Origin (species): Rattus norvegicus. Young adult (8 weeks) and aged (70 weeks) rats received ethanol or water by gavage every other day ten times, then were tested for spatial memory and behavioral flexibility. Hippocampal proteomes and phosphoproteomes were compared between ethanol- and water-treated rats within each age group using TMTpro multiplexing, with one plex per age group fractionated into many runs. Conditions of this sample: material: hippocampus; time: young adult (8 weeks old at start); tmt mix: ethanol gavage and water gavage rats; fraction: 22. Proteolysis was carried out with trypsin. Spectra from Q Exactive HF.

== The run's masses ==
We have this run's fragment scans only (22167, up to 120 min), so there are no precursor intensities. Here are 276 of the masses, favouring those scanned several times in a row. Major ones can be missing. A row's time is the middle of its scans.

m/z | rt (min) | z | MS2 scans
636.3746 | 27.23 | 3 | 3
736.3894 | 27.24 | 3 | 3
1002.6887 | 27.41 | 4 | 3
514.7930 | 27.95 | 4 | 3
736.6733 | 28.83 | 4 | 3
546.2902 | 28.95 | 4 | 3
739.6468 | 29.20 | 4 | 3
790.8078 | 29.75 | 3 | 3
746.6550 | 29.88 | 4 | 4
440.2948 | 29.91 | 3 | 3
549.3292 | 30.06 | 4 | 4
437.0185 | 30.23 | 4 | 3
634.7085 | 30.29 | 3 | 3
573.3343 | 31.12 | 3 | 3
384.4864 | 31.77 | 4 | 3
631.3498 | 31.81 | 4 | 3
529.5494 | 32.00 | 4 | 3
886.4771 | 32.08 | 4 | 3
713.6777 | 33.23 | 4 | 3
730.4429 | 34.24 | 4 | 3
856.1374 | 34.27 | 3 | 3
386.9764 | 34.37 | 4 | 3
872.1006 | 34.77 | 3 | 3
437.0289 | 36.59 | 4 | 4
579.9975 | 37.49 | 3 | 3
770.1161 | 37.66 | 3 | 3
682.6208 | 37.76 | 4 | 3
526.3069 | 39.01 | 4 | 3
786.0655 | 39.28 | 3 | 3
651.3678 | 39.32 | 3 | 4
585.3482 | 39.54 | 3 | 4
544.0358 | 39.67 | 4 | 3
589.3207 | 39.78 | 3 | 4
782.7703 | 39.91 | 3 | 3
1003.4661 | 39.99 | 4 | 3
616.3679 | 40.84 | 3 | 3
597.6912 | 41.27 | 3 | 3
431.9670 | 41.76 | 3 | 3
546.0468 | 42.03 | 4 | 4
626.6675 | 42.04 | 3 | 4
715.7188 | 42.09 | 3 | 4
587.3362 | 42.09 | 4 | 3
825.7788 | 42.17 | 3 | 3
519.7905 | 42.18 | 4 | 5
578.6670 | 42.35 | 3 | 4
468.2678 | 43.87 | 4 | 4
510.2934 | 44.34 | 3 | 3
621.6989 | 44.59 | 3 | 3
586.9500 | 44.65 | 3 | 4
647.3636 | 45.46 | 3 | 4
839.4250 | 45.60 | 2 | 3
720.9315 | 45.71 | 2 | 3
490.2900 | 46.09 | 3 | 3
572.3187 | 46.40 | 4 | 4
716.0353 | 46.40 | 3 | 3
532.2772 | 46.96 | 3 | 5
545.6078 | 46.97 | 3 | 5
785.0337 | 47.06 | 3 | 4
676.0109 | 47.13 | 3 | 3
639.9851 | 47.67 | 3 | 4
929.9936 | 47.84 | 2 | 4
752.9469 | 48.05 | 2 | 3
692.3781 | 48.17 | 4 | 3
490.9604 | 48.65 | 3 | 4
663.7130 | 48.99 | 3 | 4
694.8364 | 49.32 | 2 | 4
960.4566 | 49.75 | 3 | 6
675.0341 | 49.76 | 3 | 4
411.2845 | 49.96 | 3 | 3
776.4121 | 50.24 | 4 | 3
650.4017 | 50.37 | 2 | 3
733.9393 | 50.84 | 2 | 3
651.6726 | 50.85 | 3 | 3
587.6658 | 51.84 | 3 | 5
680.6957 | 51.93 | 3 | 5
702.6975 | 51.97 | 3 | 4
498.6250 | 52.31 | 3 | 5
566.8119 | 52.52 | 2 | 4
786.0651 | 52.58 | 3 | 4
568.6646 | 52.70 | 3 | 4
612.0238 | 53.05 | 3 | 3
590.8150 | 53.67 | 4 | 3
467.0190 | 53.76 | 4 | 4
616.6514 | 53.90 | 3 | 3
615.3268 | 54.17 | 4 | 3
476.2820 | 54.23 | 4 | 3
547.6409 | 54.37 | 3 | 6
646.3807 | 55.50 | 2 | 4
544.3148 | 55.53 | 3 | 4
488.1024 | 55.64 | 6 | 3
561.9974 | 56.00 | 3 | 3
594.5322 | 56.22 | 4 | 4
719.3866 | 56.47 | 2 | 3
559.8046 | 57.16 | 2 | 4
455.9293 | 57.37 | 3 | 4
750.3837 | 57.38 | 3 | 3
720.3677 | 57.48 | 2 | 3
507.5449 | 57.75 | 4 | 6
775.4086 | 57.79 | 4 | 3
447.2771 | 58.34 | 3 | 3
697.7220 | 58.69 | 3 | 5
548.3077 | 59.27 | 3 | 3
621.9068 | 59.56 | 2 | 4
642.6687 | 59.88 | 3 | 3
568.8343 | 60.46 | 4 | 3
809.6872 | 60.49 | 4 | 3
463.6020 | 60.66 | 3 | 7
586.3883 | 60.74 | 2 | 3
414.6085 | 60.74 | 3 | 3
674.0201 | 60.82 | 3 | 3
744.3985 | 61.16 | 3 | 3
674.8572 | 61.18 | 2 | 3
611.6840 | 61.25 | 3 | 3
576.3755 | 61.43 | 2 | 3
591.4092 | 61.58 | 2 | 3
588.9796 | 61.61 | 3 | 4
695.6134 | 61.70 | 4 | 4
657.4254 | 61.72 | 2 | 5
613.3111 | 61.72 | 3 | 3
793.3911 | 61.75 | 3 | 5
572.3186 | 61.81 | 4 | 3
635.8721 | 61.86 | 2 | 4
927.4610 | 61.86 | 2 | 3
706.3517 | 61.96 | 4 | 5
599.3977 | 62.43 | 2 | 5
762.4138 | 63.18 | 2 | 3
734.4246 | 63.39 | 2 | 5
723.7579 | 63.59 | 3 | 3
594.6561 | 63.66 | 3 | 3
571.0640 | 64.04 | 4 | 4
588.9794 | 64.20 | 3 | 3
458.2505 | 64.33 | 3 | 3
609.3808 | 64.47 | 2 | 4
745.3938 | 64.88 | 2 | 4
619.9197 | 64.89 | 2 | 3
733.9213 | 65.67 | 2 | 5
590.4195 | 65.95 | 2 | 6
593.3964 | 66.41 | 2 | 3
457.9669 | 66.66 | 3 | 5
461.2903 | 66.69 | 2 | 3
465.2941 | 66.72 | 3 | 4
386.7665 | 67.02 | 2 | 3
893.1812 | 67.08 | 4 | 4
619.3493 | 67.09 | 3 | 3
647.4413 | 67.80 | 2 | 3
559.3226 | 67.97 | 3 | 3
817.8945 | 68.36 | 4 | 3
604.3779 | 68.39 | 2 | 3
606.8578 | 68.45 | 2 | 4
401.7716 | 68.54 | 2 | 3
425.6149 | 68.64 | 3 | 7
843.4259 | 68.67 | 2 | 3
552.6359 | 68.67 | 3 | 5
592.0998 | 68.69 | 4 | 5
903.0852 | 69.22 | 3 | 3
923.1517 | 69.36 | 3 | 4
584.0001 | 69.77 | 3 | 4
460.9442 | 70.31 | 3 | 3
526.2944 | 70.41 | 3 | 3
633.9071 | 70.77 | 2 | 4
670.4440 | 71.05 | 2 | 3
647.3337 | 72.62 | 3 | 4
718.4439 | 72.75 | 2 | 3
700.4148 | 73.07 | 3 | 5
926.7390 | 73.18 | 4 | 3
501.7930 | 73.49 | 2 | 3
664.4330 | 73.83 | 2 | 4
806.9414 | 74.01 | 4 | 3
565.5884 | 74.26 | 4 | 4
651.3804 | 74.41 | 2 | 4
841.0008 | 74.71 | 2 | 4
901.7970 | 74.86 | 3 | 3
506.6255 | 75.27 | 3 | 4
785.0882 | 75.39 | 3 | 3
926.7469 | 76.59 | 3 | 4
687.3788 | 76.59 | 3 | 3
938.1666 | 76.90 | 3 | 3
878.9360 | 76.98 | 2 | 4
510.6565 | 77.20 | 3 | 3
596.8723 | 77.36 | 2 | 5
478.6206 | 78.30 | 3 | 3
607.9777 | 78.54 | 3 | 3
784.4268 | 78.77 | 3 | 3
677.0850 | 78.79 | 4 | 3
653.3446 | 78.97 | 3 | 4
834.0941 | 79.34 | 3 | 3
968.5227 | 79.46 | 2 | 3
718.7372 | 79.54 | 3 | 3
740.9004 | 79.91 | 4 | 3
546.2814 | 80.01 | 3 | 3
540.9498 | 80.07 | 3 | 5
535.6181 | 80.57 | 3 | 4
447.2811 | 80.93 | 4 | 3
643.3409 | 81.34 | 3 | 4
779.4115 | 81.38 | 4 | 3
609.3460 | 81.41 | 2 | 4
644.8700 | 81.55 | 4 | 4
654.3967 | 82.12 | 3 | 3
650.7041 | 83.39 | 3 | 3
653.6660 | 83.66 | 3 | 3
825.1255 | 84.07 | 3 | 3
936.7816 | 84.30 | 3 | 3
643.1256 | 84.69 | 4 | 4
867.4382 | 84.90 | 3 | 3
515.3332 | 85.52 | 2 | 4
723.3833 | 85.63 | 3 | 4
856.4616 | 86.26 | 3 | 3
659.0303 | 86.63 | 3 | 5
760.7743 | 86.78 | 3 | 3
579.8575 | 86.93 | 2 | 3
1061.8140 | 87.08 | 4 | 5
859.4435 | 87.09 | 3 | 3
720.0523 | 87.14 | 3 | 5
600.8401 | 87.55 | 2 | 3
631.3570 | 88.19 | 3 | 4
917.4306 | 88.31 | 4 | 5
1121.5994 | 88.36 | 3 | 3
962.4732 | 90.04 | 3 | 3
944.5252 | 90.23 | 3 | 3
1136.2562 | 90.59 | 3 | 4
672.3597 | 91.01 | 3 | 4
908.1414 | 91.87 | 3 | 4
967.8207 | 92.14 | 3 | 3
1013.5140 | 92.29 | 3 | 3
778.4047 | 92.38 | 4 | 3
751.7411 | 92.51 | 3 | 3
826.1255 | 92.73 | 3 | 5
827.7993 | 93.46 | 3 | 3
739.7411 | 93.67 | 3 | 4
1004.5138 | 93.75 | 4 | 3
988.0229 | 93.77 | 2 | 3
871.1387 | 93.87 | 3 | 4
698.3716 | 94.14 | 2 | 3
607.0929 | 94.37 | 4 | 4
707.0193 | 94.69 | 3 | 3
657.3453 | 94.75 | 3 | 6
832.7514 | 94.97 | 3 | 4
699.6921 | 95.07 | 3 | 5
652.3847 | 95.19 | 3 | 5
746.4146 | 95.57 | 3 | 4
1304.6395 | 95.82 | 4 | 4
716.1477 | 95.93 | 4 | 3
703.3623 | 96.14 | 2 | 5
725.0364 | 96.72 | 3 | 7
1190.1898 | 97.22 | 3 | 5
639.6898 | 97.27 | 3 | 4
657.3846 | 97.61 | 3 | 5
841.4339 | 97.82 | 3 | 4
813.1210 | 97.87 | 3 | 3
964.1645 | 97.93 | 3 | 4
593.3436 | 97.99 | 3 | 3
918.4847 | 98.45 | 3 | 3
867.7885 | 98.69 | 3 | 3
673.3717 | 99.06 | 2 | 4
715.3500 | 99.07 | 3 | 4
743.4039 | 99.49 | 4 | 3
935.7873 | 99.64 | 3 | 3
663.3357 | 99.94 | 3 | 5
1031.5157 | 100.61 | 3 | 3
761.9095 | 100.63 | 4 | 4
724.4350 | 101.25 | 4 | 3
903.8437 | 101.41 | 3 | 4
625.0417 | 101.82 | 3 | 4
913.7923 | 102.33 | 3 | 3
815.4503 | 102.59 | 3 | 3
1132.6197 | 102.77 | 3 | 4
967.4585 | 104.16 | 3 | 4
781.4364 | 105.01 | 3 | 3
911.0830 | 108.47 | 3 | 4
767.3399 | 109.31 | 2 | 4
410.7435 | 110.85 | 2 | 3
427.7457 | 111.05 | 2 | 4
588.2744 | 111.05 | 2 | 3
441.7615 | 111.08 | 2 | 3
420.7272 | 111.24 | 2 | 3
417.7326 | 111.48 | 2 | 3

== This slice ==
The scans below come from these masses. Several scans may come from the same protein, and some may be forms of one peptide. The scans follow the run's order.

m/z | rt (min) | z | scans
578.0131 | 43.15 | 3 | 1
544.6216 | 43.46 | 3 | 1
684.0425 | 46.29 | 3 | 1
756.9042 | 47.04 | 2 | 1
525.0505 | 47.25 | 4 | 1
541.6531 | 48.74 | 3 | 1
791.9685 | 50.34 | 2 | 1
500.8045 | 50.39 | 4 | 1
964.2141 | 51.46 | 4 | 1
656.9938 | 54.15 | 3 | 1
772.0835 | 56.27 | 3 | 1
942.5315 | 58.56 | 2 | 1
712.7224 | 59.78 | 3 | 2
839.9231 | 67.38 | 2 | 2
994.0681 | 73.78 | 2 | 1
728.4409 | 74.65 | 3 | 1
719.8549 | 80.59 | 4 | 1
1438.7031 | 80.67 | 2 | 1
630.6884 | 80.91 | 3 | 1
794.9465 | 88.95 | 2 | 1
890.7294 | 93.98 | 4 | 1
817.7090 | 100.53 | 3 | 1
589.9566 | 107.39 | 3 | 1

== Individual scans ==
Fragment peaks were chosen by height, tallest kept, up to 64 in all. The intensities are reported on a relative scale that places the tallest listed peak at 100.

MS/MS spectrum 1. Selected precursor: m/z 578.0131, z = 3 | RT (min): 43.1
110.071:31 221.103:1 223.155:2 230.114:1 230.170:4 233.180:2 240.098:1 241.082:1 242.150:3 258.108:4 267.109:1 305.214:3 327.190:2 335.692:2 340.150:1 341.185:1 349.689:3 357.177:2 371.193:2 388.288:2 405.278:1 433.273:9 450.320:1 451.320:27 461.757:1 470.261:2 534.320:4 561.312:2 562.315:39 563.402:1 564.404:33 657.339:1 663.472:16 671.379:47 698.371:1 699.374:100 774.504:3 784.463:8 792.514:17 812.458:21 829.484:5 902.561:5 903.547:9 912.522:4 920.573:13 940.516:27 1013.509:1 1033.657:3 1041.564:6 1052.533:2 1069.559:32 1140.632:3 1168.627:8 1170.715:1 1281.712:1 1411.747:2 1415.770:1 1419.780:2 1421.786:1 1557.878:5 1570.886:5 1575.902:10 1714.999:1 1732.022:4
Candidate sequences:
1) [TMTpro]-QEHIQEVLK[TMTpro]	0.99
Protein: Dedicator of cytokinesis protein 4 (Dock4, A0A8I5ZNR8)
Interpreted peaks:
110.071: imm(H)
230.114: QE-CO internal
240.098: QE-H2O internal
242.150: IQ internal
258.108: QE internal
267.109: EH internal
305.214: cleaved tag
341.185: b3-H2O^2+
357.177: QEV internal
371.193: IQE internal
405.278: a1
433.273: b1
451.320: y1
461.757: b5-H2O^2+
470.261: IQEV internal
534.320: a2
562.315: b2
564.404: y2
663.472: y3
671.379: a3
699.374: b3
774.504: y4-H2O
784.463: a4
792.514: y4
812.458: b4
902.561: y5-H2O
903.547: y5-NH3
912.522: a5
920.573: y5
940.516: b5
1033.657: y6
1041.564: a6
1052.533: b6-NH3
1069.559: b6
1140.632: a7
1168.627: b7
1170.715: y7
1281.712: b8
1732.022: p

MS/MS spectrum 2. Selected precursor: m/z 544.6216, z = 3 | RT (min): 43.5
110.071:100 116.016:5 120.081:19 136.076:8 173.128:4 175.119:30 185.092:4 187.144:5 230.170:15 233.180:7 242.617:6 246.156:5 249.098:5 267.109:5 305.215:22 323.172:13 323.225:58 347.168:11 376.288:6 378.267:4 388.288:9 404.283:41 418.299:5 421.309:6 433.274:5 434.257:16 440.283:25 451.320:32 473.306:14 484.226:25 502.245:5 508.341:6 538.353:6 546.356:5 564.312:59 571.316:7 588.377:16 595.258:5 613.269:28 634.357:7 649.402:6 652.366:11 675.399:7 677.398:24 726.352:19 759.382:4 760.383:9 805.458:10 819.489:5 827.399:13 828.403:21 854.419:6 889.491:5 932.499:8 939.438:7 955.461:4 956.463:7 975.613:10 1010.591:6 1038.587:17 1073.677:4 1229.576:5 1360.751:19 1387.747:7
Candidate sequences:
1) [TMTpro]-VC[Carbamidomethyl]LQTIEHGDR	0.99
Protein: E3 ubiquitin-protein ligase RNF123 (Rnf123, D3ZXK7)
Interpreted peaks:
110.071: imm(H)
175.119: y1
242.617: y4^2+
249.098: EH-H2O internal
267.109: EH internal
305.215: cleaved tag
347.168: y3
376.288: a1
404.283: b1
484.226: y4
564.312: b2
595.258: y5-H2O
613.269: y5
649.402: a3
677.398: b3
726.352: y6
805.458: b4
827.399: y7
955.461: y8

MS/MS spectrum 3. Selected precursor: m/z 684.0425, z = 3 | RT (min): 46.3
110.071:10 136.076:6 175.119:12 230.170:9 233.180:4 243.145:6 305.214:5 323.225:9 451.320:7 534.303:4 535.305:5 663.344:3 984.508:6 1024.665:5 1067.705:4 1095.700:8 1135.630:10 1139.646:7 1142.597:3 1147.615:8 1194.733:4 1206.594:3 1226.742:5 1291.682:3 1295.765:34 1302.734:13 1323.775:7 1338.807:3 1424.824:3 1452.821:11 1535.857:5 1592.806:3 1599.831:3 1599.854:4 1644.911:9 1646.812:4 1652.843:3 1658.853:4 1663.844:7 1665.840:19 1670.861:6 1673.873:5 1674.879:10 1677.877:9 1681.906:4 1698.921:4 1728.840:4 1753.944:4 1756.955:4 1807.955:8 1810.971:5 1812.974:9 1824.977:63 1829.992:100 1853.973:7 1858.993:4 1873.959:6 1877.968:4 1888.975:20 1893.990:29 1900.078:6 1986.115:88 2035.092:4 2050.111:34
Candidate sequences:
1) [TMTpro]-TELNK[TMTpro]EEM[Oxidation]YIR	0.90
Protein: Dedicator of cytokinesis protein 4 (Dock4, A0A8I5ZNR8)
Interpreted peaks:
136.076: imm(Y)
175.119: y1
305.214: cleaved tag
534.303: y4-CH4SO
535.305: b2
663.344: y5-CH4SO
1194.733: b5
1323.775: b6
1424.824: a7
1452.821: b7
1535.857: b8-CH4SO
1599.854: b8
1698.921: b9-CH4SO
2050.111: p

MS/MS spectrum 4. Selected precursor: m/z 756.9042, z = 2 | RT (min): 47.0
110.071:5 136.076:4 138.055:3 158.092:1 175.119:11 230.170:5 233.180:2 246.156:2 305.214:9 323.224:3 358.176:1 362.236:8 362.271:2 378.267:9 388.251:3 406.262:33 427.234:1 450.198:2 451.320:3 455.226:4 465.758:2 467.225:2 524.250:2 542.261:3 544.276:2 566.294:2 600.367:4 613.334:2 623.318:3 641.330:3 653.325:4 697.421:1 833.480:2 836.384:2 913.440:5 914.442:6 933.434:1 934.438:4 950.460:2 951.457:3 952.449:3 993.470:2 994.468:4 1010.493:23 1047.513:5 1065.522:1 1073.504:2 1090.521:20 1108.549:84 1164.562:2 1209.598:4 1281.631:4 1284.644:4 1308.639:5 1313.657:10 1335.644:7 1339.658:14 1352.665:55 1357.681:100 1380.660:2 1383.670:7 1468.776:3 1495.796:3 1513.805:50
Candidate sequences:
1) [TMTpro]-TPPPYSVYER	0.99
Protein: Dedicator of cytokinesis protein 4 (Dock4, A0A8I5ZNR8)
Interpreted peaks:
136.076: imm(Y)
158.092: y1-NH3
175.119: y1
305.214: cleaved tag
358.176: PPY internal
378.267: a1
406.262: b1
450.198: y3-NH3
455.226: PPPY internal
467.225: y3
542.261: PPPYS internal
544.276: PPYSV internal
566.294: y4
600.367: b3
641.330: PPPYSV internal
653.325: y5
697.421: b4
913.440: y7
993.470: y8-NH3
1010.493: y8
1090.521: y9-NH3

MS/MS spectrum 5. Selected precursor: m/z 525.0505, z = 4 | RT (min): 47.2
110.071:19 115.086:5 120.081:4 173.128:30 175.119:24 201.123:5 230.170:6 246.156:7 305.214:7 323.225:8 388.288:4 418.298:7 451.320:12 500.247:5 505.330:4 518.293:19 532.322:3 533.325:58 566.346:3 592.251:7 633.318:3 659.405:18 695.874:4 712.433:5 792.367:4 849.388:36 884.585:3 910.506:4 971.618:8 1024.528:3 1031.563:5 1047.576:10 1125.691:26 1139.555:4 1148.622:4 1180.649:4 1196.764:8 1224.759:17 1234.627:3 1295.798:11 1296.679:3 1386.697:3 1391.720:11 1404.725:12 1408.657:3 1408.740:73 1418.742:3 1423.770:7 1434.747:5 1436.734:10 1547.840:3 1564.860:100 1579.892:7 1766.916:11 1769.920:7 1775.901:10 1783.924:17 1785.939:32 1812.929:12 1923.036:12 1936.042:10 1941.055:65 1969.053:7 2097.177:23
Candidate sequences:
1) [TMTpro]-LDLRDDK[TMTpro]DTIER	0.99
Protein: a variant or close relative of Ras-related C3 botulinum toxin substrate 1 (Rac1, Q6RUV5)
Interpreted peaks:
175.119: y1
305.214: cleaved tag
418.298: b1
500.247: DLRD internal
505.330: a2
518.293: y4
533.325: b2
633.318: y5
1180.649: y7
1434.747: y9-NH3
1547.840: y10-NH3
1564.860: y10
1579.892: b8
2097.177: p

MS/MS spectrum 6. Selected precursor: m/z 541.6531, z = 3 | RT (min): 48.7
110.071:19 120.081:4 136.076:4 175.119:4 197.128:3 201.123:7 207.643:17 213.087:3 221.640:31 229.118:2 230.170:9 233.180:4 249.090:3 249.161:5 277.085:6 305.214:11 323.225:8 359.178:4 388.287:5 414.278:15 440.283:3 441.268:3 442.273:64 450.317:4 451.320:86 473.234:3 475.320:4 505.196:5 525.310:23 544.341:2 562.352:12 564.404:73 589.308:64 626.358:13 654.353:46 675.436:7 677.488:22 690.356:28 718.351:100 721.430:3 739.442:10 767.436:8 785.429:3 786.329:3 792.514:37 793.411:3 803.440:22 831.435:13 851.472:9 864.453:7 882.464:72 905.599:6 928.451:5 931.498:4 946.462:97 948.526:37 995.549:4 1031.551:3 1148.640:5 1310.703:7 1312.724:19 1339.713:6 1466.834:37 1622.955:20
Candidate sequences:
1) [TMTpro]-HM[Oxidation]EIDIIK[TMTpro]	0.99
Protein: Similar to Vacuolar protein sorting 26 homolog (VPS26 protein homolog), isoform CRA_a (Vps26b, M0R4K2)
Interpreted peaks:
110.071: imm(H)
201.123: ID-CO internal
221.640: b1^2+
229.118: ID internal
249.090: M[Oxidation]E-CO internal
277.085: M[Oxidation]E internal
305.214: cleaved tag
414.278: a1
442.273: b1
451.320: y1
505.196: M[Oxidation]EID internal
525.310: b2-CH4SO
564.404: y2
589.308: b2
654.353: b3-CH4SO
677.488: y3
690.356: a3
718.351: b3
767.436: b4-CH4SO
792.514: y4
803.440: a4
831.435: b4
882.464: b5-CH4SO
905.599: y5
928.451: b5-H2O
946.462: b5
995.549: b6-CH4SO

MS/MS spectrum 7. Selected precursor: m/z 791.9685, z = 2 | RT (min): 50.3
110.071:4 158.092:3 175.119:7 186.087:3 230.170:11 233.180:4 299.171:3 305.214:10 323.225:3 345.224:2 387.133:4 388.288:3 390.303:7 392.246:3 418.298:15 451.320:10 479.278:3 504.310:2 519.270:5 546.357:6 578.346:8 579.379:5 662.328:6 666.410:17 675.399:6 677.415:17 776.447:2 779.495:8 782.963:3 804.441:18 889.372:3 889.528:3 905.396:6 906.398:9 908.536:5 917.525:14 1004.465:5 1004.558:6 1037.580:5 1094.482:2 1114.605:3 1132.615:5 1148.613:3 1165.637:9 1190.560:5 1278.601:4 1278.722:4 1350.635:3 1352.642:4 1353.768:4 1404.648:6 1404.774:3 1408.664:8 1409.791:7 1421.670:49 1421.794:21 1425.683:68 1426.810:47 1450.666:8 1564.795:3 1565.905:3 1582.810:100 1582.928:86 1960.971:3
Candidate sequences:
1) [TMTpro]-IQEEISQK[TMTpro]	0.99
Protein: Palmdelphin (Palmd, Q4KM62)
Interpreted peaks:
305.214: cleaved tag
390.303: a1
418.298: b1
451.320: y1
546.357: b2
579.379: y2
666.410: y3
675.399: b3
776.447: a4
779.495: y4
782.963: p-H2O^2+
804.441: b4
889.528: a5
908.536: y5
917.525: b5
1004.558: b6
1037.580: y6
1114.605: b7-H2O
1132.615: b7
1148.613: y7-NH3
1165.637: y7
1582.928: p

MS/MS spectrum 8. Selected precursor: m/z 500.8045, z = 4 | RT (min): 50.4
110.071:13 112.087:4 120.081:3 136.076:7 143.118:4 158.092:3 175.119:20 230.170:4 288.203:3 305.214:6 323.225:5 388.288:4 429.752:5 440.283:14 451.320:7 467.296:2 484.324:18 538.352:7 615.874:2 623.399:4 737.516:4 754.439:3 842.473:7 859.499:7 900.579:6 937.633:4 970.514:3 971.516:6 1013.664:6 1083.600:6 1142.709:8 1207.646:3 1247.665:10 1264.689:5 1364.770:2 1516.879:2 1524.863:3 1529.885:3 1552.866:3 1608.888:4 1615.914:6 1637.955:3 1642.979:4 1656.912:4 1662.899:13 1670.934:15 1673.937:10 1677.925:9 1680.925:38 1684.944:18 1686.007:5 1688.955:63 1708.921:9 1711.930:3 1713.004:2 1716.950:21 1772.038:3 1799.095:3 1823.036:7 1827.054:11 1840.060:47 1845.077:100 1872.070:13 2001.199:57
Candidate sequences:
1) [TMTpro]-K[TMTpro]YLESMRPVLR	0.90
Protein: Palmitoyl thioesterase CPT1C (Cpt1c, F1LN46)
Interpreted peaks:
112.087: imm(R-NH3)
136.076: imm(Y)
158.092: y1-NH3
175.119: y1
288.203: y2
305.214: cleaved tag
429.752: y7^2+
467.296: y4-NH3
484.324: y4
623.399: y5-NH3
737.516: b1
754.439: y6-NH3
900.579: b2
970.514: y8-NH3
1013.664: b3
1083.600: y9-NH3
1142.709: b4
1516.879: b7
1713.004: b9

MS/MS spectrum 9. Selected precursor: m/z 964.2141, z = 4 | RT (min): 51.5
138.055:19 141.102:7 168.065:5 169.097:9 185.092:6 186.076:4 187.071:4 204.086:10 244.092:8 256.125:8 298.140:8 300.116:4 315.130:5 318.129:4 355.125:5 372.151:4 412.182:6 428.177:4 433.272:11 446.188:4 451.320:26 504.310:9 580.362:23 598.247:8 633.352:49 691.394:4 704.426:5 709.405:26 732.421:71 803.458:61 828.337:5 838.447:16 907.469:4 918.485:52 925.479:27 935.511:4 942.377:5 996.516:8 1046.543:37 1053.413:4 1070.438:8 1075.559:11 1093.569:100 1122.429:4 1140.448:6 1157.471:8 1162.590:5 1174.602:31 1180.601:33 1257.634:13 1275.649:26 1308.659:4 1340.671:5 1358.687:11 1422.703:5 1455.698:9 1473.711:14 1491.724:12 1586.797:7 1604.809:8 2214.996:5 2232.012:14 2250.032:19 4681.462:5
Candidate sequences:
1) [TMTpro]-QAEVADQQTTDLPAENGETENQSPASEEEK[TMTpro]	0.99
Protein: High-mobility group nucleosome binding domain 1 (Hmgn1, Q5U1W8)
Interpreted peaks:
141.102: PA-CO internal
169.097: PA internal
185.092: SP internal
187.071: AD internal
244.092: DQ internal
298.140: PAE internal
315.130: ADQ internal
318.129: TTD internal
372.151: DQQ internal
412.182: PAEN internal
433.272: b1
446.188: QTTD internal
451.320: y1
504.310: b2
580.362: y2
598.247: PAENGE internal
633.352: b3
691.394: y3-H2O
704.426: a4
709.405: y3
732.421: b4
803.458: b5
838.447: y4
907.469: y5-H2O
918.485: b6
925.479: y5
996.516: y6
1046.543: b7
1075.559: y7-H2O
1093.569: y7
1162.590: y8-H2O
1174.602: b8
1180.601: y8
1257.634: b9-H2O
1275.649: b9
1308.659: y9
1358.687: b10-H2O
1422.703: y10
1473.711: b11-H2O
1491.724: b11
1586.797: b12-H2O
1604.809: b12
2232.012: y18-H2O
2250.032: y18

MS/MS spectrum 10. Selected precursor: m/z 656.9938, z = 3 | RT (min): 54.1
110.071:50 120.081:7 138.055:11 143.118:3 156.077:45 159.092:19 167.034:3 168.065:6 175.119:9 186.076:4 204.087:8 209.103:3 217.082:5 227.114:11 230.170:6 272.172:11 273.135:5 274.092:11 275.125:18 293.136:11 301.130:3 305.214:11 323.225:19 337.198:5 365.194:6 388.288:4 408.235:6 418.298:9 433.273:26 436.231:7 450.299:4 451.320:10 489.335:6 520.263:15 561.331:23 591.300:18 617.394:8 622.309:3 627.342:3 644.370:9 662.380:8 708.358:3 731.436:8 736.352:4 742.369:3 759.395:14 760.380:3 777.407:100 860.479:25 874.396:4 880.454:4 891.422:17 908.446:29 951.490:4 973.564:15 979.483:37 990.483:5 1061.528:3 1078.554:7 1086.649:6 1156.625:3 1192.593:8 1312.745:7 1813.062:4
Candidate sequences:
1) [TMTpro]-QQTDMAVNWAGGLHH	0.99
Protein: histone deacetylase (Hdac2, B1WBY8)
Interpreted peaks:
110.071: imm(H)
156.077: y1
159.092: imm(W)
217.082: TD internal
273.135: NW-CO internal
275.125: y2-H2O
293.136: y2
301.130: NW internal
305.214: cleaved tag
365.194: GGLH internal
433.273: b1
520.263: y5
561.331: b2
591.300: y6
644.370: b3-H2O
662.380: b3
759.395: b4-H2O
760.380: b4-NH3
777.407: b4
874.396: y8-NH3
880.454: a5
891.422: y8
908.446: b5
951.490: a6
979.483: b6
990.483: y9
1061.528: y10
1078.554: b7
1192.593: b8

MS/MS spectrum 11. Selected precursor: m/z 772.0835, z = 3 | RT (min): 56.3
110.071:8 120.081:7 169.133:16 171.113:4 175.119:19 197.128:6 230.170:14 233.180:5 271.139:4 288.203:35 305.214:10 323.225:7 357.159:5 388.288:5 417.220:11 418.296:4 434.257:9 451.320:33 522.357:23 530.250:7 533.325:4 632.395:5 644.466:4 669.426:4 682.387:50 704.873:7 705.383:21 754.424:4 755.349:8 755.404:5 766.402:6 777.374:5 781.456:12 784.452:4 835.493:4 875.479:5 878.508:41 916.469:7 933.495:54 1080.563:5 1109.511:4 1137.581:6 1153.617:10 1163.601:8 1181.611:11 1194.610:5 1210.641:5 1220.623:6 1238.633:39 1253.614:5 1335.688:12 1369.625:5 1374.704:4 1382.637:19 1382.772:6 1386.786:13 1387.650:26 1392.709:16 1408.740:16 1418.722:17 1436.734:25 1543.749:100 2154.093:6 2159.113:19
Candidate sequences:
1) [TMTpro]-REDIDFTGPTPVC[Carbamidomethyl]AK[TMTpro]	0.99
Protein: leucine--tRNA ligase (Lars2, A0A8I5ZU78)
Interpreted peaks:
120.081: imm(F)
169.133: PV-CO internal
197.128: PV internal
305.214: cleaved tag
357.159: PVC[Carbamidomethyl] internal
451.320: y1
522.357: y2
682.387: y3
705.383: b3
766.402: p-NH3^3+
781.456: y4
878.508: y5
916.469: b5-NH3
933.495: b5
1080.563: b6
1153.617: a7
1163.601: b7-H2O
1181.611: b7
1210.641: a8
1220.623: b8-H2O
1238.633: b8
1335.688: b9
1408.740: a10
1418.722: b10-H2O
1436.734: b10

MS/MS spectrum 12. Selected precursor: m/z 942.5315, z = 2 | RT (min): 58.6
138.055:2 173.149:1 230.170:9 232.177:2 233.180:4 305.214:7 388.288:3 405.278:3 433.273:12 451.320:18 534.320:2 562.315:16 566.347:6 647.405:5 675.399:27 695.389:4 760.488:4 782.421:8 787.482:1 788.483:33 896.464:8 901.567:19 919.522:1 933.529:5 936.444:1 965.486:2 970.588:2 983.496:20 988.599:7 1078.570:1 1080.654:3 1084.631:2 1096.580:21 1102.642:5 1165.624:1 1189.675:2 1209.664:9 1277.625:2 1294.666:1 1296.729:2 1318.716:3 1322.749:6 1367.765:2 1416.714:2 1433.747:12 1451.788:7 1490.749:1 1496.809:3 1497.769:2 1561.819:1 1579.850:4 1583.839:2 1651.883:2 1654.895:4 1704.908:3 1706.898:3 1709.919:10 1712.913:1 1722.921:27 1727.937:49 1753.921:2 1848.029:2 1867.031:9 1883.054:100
Candidate sequences:
1) [TMTpro]-QELILSNSEDK[TMTpro]	0.99
Protein: Coatomer subunit alpha (Copa, G3V6T1)
Interpreted peaks:
305.214: cleaved tag
405.278: a1
433.273: b1
451.320: y1
534.320: a2
562.315: b2
566.347: y2
647.405: a3
675.399: b3
695.389: y3
760.488: a4
782.421: y4
788.483: b4
896.464: y5
901.567: b5
933.529: p-H2O^2+
965.486: y6-H2O
970.588: b6-H2O
983.496: y6
988.599: b6
1078.570: y7-H2O
1084.631: b7-H2O
1096.580: y7
1102.642: b7
1189.675: b8
1209.664: y8
1318.716: b9
1322.749: y9
1416.714: b10-NH3
1433.747: b10
1451.788: y10

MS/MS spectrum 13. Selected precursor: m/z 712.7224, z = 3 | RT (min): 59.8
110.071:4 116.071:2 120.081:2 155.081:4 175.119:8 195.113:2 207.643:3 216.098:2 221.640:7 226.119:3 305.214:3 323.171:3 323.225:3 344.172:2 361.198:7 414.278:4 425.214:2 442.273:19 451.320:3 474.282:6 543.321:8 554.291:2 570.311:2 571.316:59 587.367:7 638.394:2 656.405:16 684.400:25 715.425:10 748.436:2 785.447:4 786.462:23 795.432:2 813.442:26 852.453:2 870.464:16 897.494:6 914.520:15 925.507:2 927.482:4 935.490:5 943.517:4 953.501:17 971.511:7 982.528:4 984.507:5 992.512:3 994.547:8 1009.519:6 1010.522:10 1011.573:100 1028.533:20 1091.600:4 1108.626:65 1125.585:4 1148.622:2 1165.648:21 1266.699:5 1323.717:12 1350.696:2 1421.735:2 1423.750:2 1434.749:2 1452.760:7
Candidate sequences:
1) [TMTpro]-HEIEGTGPPQAQLLWR	0.99
Protein: Protein Niban 2 (Niban2, B4F7E8)
Interpreted peaks:
110.071: imm(H)
155.081: GP internal
175.119: y1
195.113: PP internal
216.098: GTG internal
221.640: b1^2+
226.119: PQ internal
305.214: cleaved tag
323.171: PPQ internal
344.172: y2-NH3
361.198: y2
414.278: a1
425.214: PQAQ internal
442.273: b1
474.282: y3
543.321: a2
554.291: b8-H2O^2+
571.316: b2
587.367: y4
656.405: a3
684.400: b3
715.425: y5
785.447: a4
786.462: y6
795.432: b4-H2O
813.442: b4
852.453: b5-H2O
870.464: b5
897.494: y7-NH3
914.520: y7
943.517: a6
953.501: b6-H2O
971.511: b6
994.547: y8-NH3
1010.522: b7-H2O
1011.573: y8
1028.533: b7
1091.600: y9-NH3
1108.626: y9
1125.585: b8
1148.622: y10-NH3
1165.648: y10
1266.699: y11
1323.717: y12
1350.696: b10
1421.735: b11
1434.749: y13-H2O
1452.760: y13

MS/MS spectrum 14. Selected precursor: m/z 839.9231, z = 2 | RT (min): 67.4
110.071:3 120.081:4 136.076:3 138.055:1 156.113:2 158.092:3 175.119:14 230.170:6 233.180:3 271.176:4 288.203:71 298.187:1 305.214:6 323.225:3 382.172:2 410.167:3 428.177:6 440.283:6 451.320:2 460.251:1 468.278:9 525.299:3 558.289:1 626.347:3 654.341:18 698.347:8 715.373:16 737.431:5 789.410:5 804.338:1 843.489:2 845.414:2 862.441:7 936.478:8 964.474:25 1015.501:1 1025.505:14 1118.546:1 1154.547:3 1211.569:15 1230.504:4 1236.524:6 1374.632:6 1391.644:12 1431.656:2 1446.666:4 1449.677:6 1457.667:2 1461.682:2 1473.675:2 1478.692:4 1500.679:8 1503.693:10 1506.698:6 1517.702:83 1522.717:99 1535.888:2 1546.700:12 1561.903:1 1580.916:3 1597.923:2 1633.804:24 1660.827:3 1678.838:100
Candidate sequences:
1) [TMTpro]-YGEYFPGTGDLR	0.99
Protein: histone deacetylase (Hdac2, B1WBY8)
Interpreted peaks:
120.081: imm(F)
136.076: imm(Y)
158.092: y1-NH3
175.119: y1
271.176: y2-NH3
288.203: y2
305.214: cleaved tag
428.177: PGTGD internal
440.283: a1
460.251: y4
468.278: b1
525.299: b2
626.347: a3
654.341: b3
698.347: y7-NH3
715.373: y7
845.414: y8-NH3
862.441: y8
936.478: a5
964.474: b5
1025.505: y9
1118.546: b7
1154.547: y10
1211.569: y11
1391.644: b10
1678.838: p

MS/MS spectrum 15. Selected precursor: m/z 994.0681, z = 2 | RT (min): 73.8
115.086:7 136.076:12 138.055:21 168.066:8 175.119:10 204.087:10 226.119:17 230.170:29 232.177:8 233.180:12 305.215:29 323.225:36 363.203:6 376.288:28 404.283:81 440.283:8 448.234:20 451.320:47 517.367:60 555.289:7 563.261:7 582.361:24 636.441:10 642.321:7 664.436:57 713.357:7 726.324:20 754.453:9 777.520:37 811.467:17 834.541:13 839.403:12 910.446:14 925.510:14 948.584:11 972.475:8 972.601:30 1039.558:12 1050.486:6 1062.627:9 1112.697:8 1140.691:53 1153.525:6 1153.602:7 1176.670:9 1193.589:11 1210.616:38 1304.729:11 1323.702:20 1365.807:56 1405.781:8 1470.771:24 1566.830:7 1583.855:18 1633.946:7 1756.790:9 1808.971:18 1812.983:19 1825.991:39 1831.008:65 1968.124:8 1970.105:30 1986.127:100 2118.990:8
Candidate sequences:
1) [TMTpro]-VIFLGNNNQTMK[TMTpro]	0.99
Protein: Dedicator of cytokinesis protein 4 (Dock4, A0A8I5ZNR8)
Interpreted peaks:
305.215: cleaved tag
376.288: a1
404.283: b1
451.320: y1
517.367: b2
582.361: y2
636.441: a3
664.436: b3
777.520: b4
811.467: y4
834.541: b5
925.510: y5
948.584: b6
1039.558: y6
1062.627: b7
1153.602: y7
1176.670: b8
1193.589: y8-NH3
1210.616: y8
1304.729: b9
1323.702: y9
1405.781: b10
1470.771: y10
1566.830: y11-NH3
1583.855: y11

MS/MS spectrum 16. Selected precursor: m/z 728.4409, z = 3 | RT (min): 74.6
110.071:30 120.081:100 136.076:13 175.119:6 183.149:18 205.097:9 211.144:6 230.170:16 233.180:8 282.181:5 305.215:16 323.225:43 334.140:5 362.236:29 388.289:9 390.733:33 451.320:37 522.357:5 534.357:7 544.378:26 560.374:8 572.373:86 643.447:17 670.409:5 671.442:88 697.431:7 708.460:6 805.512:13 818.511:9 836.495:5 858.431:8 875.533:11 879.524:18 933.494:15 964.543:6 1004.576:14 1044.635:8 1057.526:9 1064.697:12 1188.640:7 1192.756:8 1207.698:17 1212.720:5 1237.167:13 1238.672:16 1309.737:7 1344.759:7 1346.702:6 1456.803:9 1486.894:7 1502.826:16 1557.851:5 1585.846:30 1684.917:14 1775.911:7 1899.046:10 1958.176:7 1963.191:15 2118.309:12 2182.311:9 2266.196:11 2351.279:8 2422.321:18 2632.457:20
Candidate sequences:
1) [TMTpro]-K[TMTpro]LVDQFFVM[Oxidation]K[TMTpro]	0.99
Protein: Dedicator of cytokinesis protein 4 (Dock4, A0A8I5ZNR8)
Interpreted peaks:
120.081: imm(F)
305.215: cleaved tag
451.320: y1
534.357: y2-CH4SO
697.431: y3
1064.697: b4
1192.756: b5
1486.894: b7

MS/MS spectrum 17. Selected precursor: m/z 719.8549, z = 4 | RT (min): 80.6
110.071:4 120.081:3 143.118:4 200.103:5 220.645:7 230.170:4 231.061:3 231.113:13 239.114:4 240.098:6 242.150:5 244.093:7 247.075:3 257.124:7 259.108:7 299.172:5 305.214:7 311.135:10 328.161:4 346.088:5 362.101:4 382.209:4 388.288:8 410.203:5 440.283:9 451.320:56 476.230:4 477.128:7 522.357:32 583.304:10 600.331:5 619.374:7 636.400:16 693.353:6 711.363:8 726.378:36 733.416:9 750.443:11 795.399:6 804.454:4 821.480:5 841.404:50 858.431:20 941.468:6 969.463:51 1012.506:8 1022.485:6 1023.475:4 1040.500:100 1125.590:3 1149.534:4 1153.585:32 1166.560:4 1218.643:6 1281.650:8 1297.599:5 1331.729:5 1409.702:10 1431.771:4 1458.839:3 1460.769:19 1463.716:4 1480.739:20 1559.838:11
Candidate sequences:
1) [TMTpro]-Q[Ammonia-loss]FYDQALQQAVMDDDANNAK[TMTpro]	0.70
Protein: CD81 antigen (Cd81, Q62745), if the peptide is right
Interpreted peaks:
120.081: imm(F)
200.103: QA internal
231.061: DD internal
242.150: LQ internal
244.093: DQ internal
247.075: MD internal
257.124: QQ internal
299.172: QAV internal
305.214: cleaved tag
328.161: QQA internal
346.088: DDD internal
362.101: MDD internal
451.320: y1
477.128: MDDD internal
522.357: y2
619.374: y3-NH3
636.400: y3
726.378: b3
733.416: y4-NH3
750.443: y4
804.454: y5-NH3
821.480: y5
841.404: b4
941.468: a5
969.463: b5
1012.506: a6
1022.485: b6-H2O
1023.475: b6-NH3
1040.500: b6
1125.590: a7
1149.534: y8-NH3
1153.585: b7
1166.560: y8
1281.650: b8
1297.599: y9
1409.702: b9
1463.716: b10-NH3
1480.739: b10

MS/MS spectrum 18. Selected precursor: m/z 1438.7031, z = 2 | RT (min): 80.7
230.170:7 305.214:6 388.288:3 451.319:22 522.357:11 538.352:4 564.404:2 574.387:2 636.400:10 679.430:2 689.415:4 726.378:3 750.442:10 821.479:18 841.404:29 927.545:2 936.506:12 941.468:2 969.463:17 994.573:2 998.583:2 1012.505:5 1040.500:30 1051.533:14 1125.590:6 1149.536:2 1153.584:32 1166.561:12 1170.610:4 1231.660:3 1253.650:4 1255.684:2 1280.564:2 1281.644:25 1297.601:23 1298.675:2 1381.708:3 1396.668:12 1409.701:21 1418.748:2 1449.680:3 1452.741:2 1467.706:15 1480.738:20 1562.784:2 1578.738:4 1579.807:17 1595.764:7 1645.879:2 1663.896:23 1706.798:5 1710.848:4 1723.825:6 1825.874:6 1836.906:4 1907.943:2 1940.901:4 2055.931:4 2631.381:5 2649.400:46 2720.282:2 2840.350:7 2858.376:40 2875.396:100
Candidate sequences:
1) [TMTpro]-Q[Ammonia-loss]FYDQALQQAVMDDDANNAK[TMTpro]	0.70
Protein: CD81 antigen (Cd81, Q62745), if the peptide is right
Interpreted peaks:
305.214: cleaved tag
451.319: y1
522.357: y2
636.400: y3
726.378: b3
750.442: y4
821.479: y5
841.404: b4
936.506: y6
941.468: a5
969.463: b5
1012.505: a6
1040.500: b6
1051.533: y7
1125.590: a7
1149.536: y8-NH3
1153.584: b7
1166.561: y8
1253.650: a8
1280.564: y9-NH3
1281.644: b8
1297.601: y9
1381.708: a9
1396.668: y10
1409.701: b9
1452.741: a10
1467.706: y11
1480.738: b10
1562.784: b11-NH3
1578.738: y12-NH3
1579.807: b11
1595.764: y12
1706.798: y13-NH3
1710.848: b12
1723.825: y13
1825.874: b13
1836.906: y14
1907.943: y15
1940.901: b14
2055.931: b15

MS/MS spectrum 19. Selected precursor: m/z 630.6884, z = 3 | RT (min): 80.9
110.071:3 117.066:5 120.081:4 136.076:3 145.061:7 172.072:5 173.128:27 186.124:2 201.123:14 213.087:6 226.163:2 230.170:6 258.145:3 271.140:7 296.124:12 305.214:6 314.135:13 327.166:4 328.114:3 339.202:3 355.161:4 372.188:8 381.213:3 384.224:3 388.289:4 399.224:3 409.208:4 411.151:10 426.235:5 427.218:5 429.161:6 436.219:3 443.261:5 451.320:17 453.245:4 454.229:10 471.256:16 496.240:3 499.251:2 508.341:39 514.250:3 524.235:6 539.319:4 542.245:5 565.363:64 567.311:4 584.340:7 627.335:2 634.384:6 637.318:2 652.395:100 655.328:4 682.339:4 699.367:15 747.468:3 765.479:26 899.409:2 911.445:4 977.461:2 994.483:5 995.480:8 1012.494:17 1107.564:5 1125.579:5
Candidate sequences:
1) SLGNVIDPDTIISGGK[TMTpro]	0.99
Protein: Isoleucine--tRNA ligase, mitochondrial (Iars2, A0A0G2K261)
Interpreted peaks:
117.066: SG-CO internal
145.061: SG internal
172.072: GN internal
173.128: a2
201.123: b2
213.087: DP internal
226.163: y1^2+
258.145: b3
271.140: GNV internal
296.124: PDT-H2O internal
305.214: cleaved tag
314.135: PDT internal
328.114: DPD internal
355.161: b4-NH3
372.188: b4
384.224: LGNV internal
427.218: PDTI internal
429.161: DPDT internal
443.261: a5
451.320: y1
453.245: b5-H2O
454.229: b5-NH3
471.256: b5
508.341: y2
565.363: y3
567.311: b6-NH3
584.340: b6
627.335: PDTIIS internal
634.384: y4-H2O
652.395: y4
682.339: b7-NH3
699.367: b7
747.468: y5-H2O
765.479: y5
911.445: b9
994.483: b10-H2O
1012.494: b10
1107.564: b11-H2O
1125.579: b11

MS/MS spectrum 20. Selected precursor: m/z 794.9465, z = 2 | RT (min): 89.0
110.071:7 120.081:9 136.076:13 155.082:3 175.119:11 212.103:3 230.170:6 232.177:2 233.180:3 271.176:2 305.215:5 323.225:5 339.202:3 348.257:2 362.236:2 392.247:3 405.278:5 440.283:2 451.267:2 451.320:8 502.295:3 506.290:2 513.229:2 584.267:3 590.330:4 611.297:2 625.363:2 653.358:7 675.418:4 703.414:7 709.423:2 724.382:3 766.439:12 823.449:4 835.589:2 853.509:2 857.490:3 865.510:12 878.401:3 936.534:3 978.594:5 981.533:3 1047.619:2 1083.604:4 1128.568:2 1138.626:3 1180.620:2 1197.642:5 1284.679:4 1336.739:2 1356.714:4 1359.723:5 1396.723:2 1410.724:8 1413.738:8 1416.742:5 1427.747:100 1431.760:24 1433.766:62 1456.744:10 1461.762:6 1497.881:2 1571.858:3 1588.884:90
Candidate sequences:
1) [TMTpro]-SNFLVLC[Carbamidomethyl]YLR	0.99
Protein: Prolyl endopeptidase (Prep, O70196)
Interpreted peaks:
120.081: imm(F)
136.076: imm(Y)
175.119: y1
271.176: y2-NH3
305.215: cleaved tag
392.247: b1
451.267: y3
506.290: b2
611.297: y4
625.363: a3
653.358: b3
724.382: y5
766.439: b4
823.449: y6
865.510: b5
936.534: y7
978.594: b6
1083.604: y8
1138.626: b7
1180.620: y9-NH3
1197.642: y9
1588.884: p

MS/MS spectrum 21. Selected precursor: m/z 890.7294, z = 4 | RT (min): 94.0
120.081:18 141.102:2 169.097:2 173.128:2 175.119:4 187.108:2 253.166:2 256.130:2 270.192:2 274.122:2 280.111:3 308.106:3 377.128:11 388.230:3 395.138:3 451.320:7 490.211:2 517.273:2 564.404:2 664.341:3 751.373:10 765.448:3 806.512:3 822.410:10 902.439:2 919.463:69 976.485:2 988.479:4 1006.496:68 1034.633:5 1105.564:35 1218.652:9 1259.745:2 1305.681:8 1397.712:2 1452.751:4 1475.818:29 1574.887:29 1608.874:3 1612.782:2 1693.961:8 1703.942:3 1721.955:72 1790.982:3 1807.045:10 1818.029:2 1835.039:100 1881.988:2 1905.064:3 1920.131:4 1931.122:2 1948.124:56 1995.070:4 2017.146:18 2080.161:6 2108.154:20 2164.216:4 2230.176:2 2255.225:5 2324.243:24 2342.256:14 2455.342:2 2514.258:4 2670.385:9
Candidate sequences:
1) [TMTpro]-LRPLSYPQTDVFLIC[Carbamidomethyl]FSLVSPASFENVR	0.99
Protein: Ras-related C3 botulinum toxin substrate 1 (Rac1, Q6RUV5)
Interpreted peaks:
120.081: imm(F)
141.102: PA-CO internal
169.097: PA internal
175.119: y1
187.108: VS internal
256.130: SPA internal
274.122: IC[Carbamidomethyl] internal
280.111: C[Carbamidomethyl]F-CO internal
308.106: C[Carbamidomethyl]F internal
377.128: C[Carbamidomethyl]FS-H2O internal
388.230: y3
395.138: C[Carbamidomethyl]FS internal
517.273: y4
664.341: y5
751.373: y6
822.410: y7
902.439: y8-NH3
919.463: y8
988.479: y9-H2O
1006.496: y9
1034.633: b6
1105.564: y10
1218.652: y11
1259.745: b8
1305.681: y12
1452.751: y13
1475.818: b10
1574.887: b11
1612.782: y14
1693.961: a12
1703.942: b12-H2O
1721.955: b12
1807.045: a13
1818.029: b13-NH3
1835.039: b13
1920.131: a14
1948.124: b14
2080.161: a15
2108.154: b15
2255.225: b16
2324.243: b17-H2O
2342.256: b17
2455.342: b18

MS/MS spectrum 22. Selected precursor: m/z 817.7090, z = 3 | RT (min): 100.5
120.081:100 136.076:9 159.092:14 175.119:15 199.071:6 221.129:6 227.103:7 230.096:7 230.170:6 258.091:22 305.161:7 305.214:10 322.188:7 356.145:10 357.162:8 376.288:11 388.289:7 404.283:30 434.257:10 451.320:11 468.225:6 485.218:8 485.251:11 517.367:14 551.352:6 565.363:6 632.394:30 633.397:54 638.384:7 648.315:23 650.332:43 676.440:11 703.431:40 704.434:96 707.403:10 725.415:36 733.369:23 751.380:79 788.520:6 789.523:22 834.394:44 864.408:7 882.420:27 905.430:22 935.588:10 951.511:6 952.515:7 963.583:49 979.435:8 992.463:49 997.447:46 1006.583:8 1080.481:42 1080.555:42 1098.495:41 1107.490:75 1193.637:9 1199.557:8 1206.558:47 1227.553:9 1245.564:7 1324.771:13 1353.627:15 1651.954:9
Candidate sequences:
1) [TMTpro]-ETDTMDTFVDSAWYYFR	0.99
Protein: leucine--tRNA ligase (Lars2, A0A8I5ZU78)
Interpreted peaks:
120.081: imm(F)
136.076: imm(Y)
159.092: imm(W)
175.119: y1
305.161: y2-NH3
305.214: cleaved tag
322.188: y2
434.257: b1
468.225: y3-NH3
485.251: y3
648.315: y4
650.332: b3
733.369: b4-H2O
751.380: b4
834.394: y5
864.408: b5-H2O
882.420: b5
905.430: y6
979.435: b6-H2O
992.463: y7
997.447: b6
1080.481: b7-H2O
1098.495: b7
1107.490: y8
1206.558: y9
1227.553: b8-H2O
1245.564: b8
1353.627: y10

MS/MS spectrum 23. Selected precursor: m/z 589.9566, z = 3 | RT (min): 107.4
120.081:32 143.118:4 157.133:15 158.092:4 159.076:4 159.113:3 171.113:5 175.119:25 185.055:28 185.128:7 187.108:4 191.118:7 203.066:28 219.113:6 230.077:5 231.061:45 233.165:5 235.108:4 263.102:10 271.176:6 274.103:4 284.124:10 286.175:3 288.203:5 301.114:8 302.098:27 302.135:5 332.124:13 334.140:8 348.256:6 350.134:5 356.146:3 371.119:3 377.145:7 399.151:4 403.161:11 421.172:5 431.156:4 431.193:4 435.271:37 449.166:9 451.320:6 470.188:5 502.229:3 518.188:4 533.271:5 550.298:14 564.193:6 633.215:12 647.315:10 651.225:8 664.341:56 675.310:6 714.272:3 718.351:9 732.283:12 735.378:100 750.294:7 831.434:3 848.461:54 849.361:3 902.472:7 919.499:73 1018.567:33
Candidate sequences:
1) DDAFDSVVALANDFLR	0.99
Protein: Palmitoyl thioesterase CPT1C (Cpt1c, F1LN46)
Interpreted peaks:
120.081: imm(F)
143.118: VA-CO internal
157.133: AL-CO internal
158.092: y1-NH3
159.113: SV-CO internal
171.113: VA internal
175.119: y1
185.128: AL internal
187.108: SV internal
191.118: AF-CO internal
203.066: a2
219.113: AF internal
230.077: ND internal
231.061: b2
235.108: FD-CO internal
263.102: FD internal
271.176: y2-NH3
274.103: a3
284.124: DSV-H2O internal
286.175: SVV internal
288.203: y2
301.114: AND internal
302.098: b3
302.135: DSV internal
332.124: FDS-H2O internal
334.140: DAF internal
350.134: FDS internal
377.145: NDF internal
421.172: a4
431.156: b4-H2O
435.271: y3
449.166: b4
533.271: y4-NH3
550.298: y4
564.193: b5
633.215: b6-H2O
647.315: y5-NH3
651.225: b6
664.341: y5
718.351: y6-NH3
732.283: b7-H2O
735.378: y6
750.294: b7
831.434: y7-NH3
848.461: y7
849.361: b8
902.472: y8-NH3
919.499: y8
1018.567: y9

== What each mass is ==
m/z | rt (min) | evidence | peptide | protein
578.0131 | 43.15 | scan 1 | [TMTpro]-QEHIQEVLK[TMTpro] | Dock4
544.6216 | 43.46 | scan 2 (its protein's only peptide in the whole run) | [TMTpro]-VC[Carbamidomethyl]LQTIEHGDR | Rnf123 (rests on one peptide)
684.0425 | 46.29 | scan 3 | [TMTpro]-TELNK[TMTpro]EEM[Oxidation]YIR | Dock4
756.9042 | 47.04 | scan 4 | [TMTpro]-TPPPYSVYER | Dock4
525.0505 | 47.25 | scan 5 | [TMTpro]-LDLRDDK[TMTpro]DTIER | a variant or close relative of Rac1
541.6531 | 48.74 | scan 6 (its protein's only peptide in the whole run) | [TMTpro]-HM[Oxidation]EIDIIK[TMTpro] | Vps26b (rests on one peptide)
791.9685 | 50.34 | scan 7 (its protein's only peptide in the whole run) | [TMTpro]-IQEEISQK[TMTpro] | Palmd (rests on one peptide)
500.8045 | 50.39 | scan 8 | [TMTpro]-K[TMTpro]YLESMRPVLR | Cpt1c
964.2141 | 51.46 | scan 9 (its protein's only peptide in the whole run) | [TMTpro]-QAEVADQQTTDLPAENGETENQSPASEEEK[TMTpro] | Hmgn1 (rests on one peptide)
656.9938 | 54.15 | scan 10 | [TMTpro]-QQTDMAVNWAGGLHH | Hdac2
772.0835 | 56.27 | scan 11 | [TMTpro]-REDIDFTGPTPVC[Carbamidomethyl]AK[TMTpro] | Lars2
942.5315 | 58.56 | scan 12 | [TMTpro]-QELILSNSEDK[TMTpro] | Copa
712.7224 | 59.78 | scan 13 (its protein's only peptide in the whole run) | [TMTpro]-HEIEGTGPPQAQLLWR | Niban2 (rests on one peptide)
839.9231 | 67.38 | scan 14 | [TMTpro]-YGEYFPGTGDLR | Hdac2
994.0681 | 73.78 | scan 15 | [TMTpro]-VIFLGNNNQTMK[TMTpro] | Dock4
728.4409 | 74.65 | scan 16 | [TMTpro]-K[TMTpro]LVDQFFVM[Oxidation]K[TMTpro] | Dock4
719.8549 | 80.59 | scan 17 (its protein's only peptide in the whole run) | [TMTpro]-Q[Ammonia-loss]FYDQALQQAVMDDDANNAK[TMTpro] (uncertain) | Cd81, if the peptide is right (rests on one peptide)
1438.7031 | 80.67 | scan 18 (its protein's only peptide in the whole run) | [TMTpro]-Q[Ammonia-loss]FYDQALQQAVMDDDANNAK[TMTpro] (uncertain) | Cd81, if the peptide is right (rests on one peptide)
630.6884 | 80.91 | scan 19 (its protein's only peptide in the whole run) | SLGNVIDPDTIISGGK[TMTpro] | Iars2 (rests on one peptide)
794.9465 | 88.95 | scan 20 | [TMTpro]-SNFLVLC[Carbamidomethyl]YLR | Prep
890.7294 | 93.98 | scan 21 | [TMTpro]-LRPLSYPQTDVFLIC[Carbamidomethyl]FSLVSPASFENVR | Rac1
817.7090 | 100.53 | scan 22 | [TMTpro]-ETDTMDTFVDSAWYYFR | Lars2
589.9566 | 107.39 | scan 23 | DDAFDSVVALANDFLR | Cpt1c

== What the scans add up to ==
- Scans 1, 3, 4, 15 and 16: 5 peptides of Dedicator of cytokinesis protein 4 (Dock4, A0A8I5ZNR8). These scans cover residues 550-561, 695-703, 1200-1210, 1584-1593 and 1911-1920 of its 1978 residues.
- Scans 5 and 21: 2 peptides of Ras-related C3 botulinum toxin substrate 1 (Rac1, Q6RUV5) or of its close relatives.
- Scans 8 and 23: 2 peptides of Palmitoyl thioesterase CPT1C (Cpt1c, F1LN46). These scans cover residues 185-211 of its 801 residues.
- Scans 10 and 14: 2 peptides of histone deacetylase (Hdac2, B1WBY8). These scans cover residues 186-200 and 260-271 of its 546 residues.
- Scans 11 and 22: 2 peptides of leucine--tRNA ligase (Lars2, A0A8I5ZU78). These scans cover residues 515-531 and 613-627 of its 902 residues.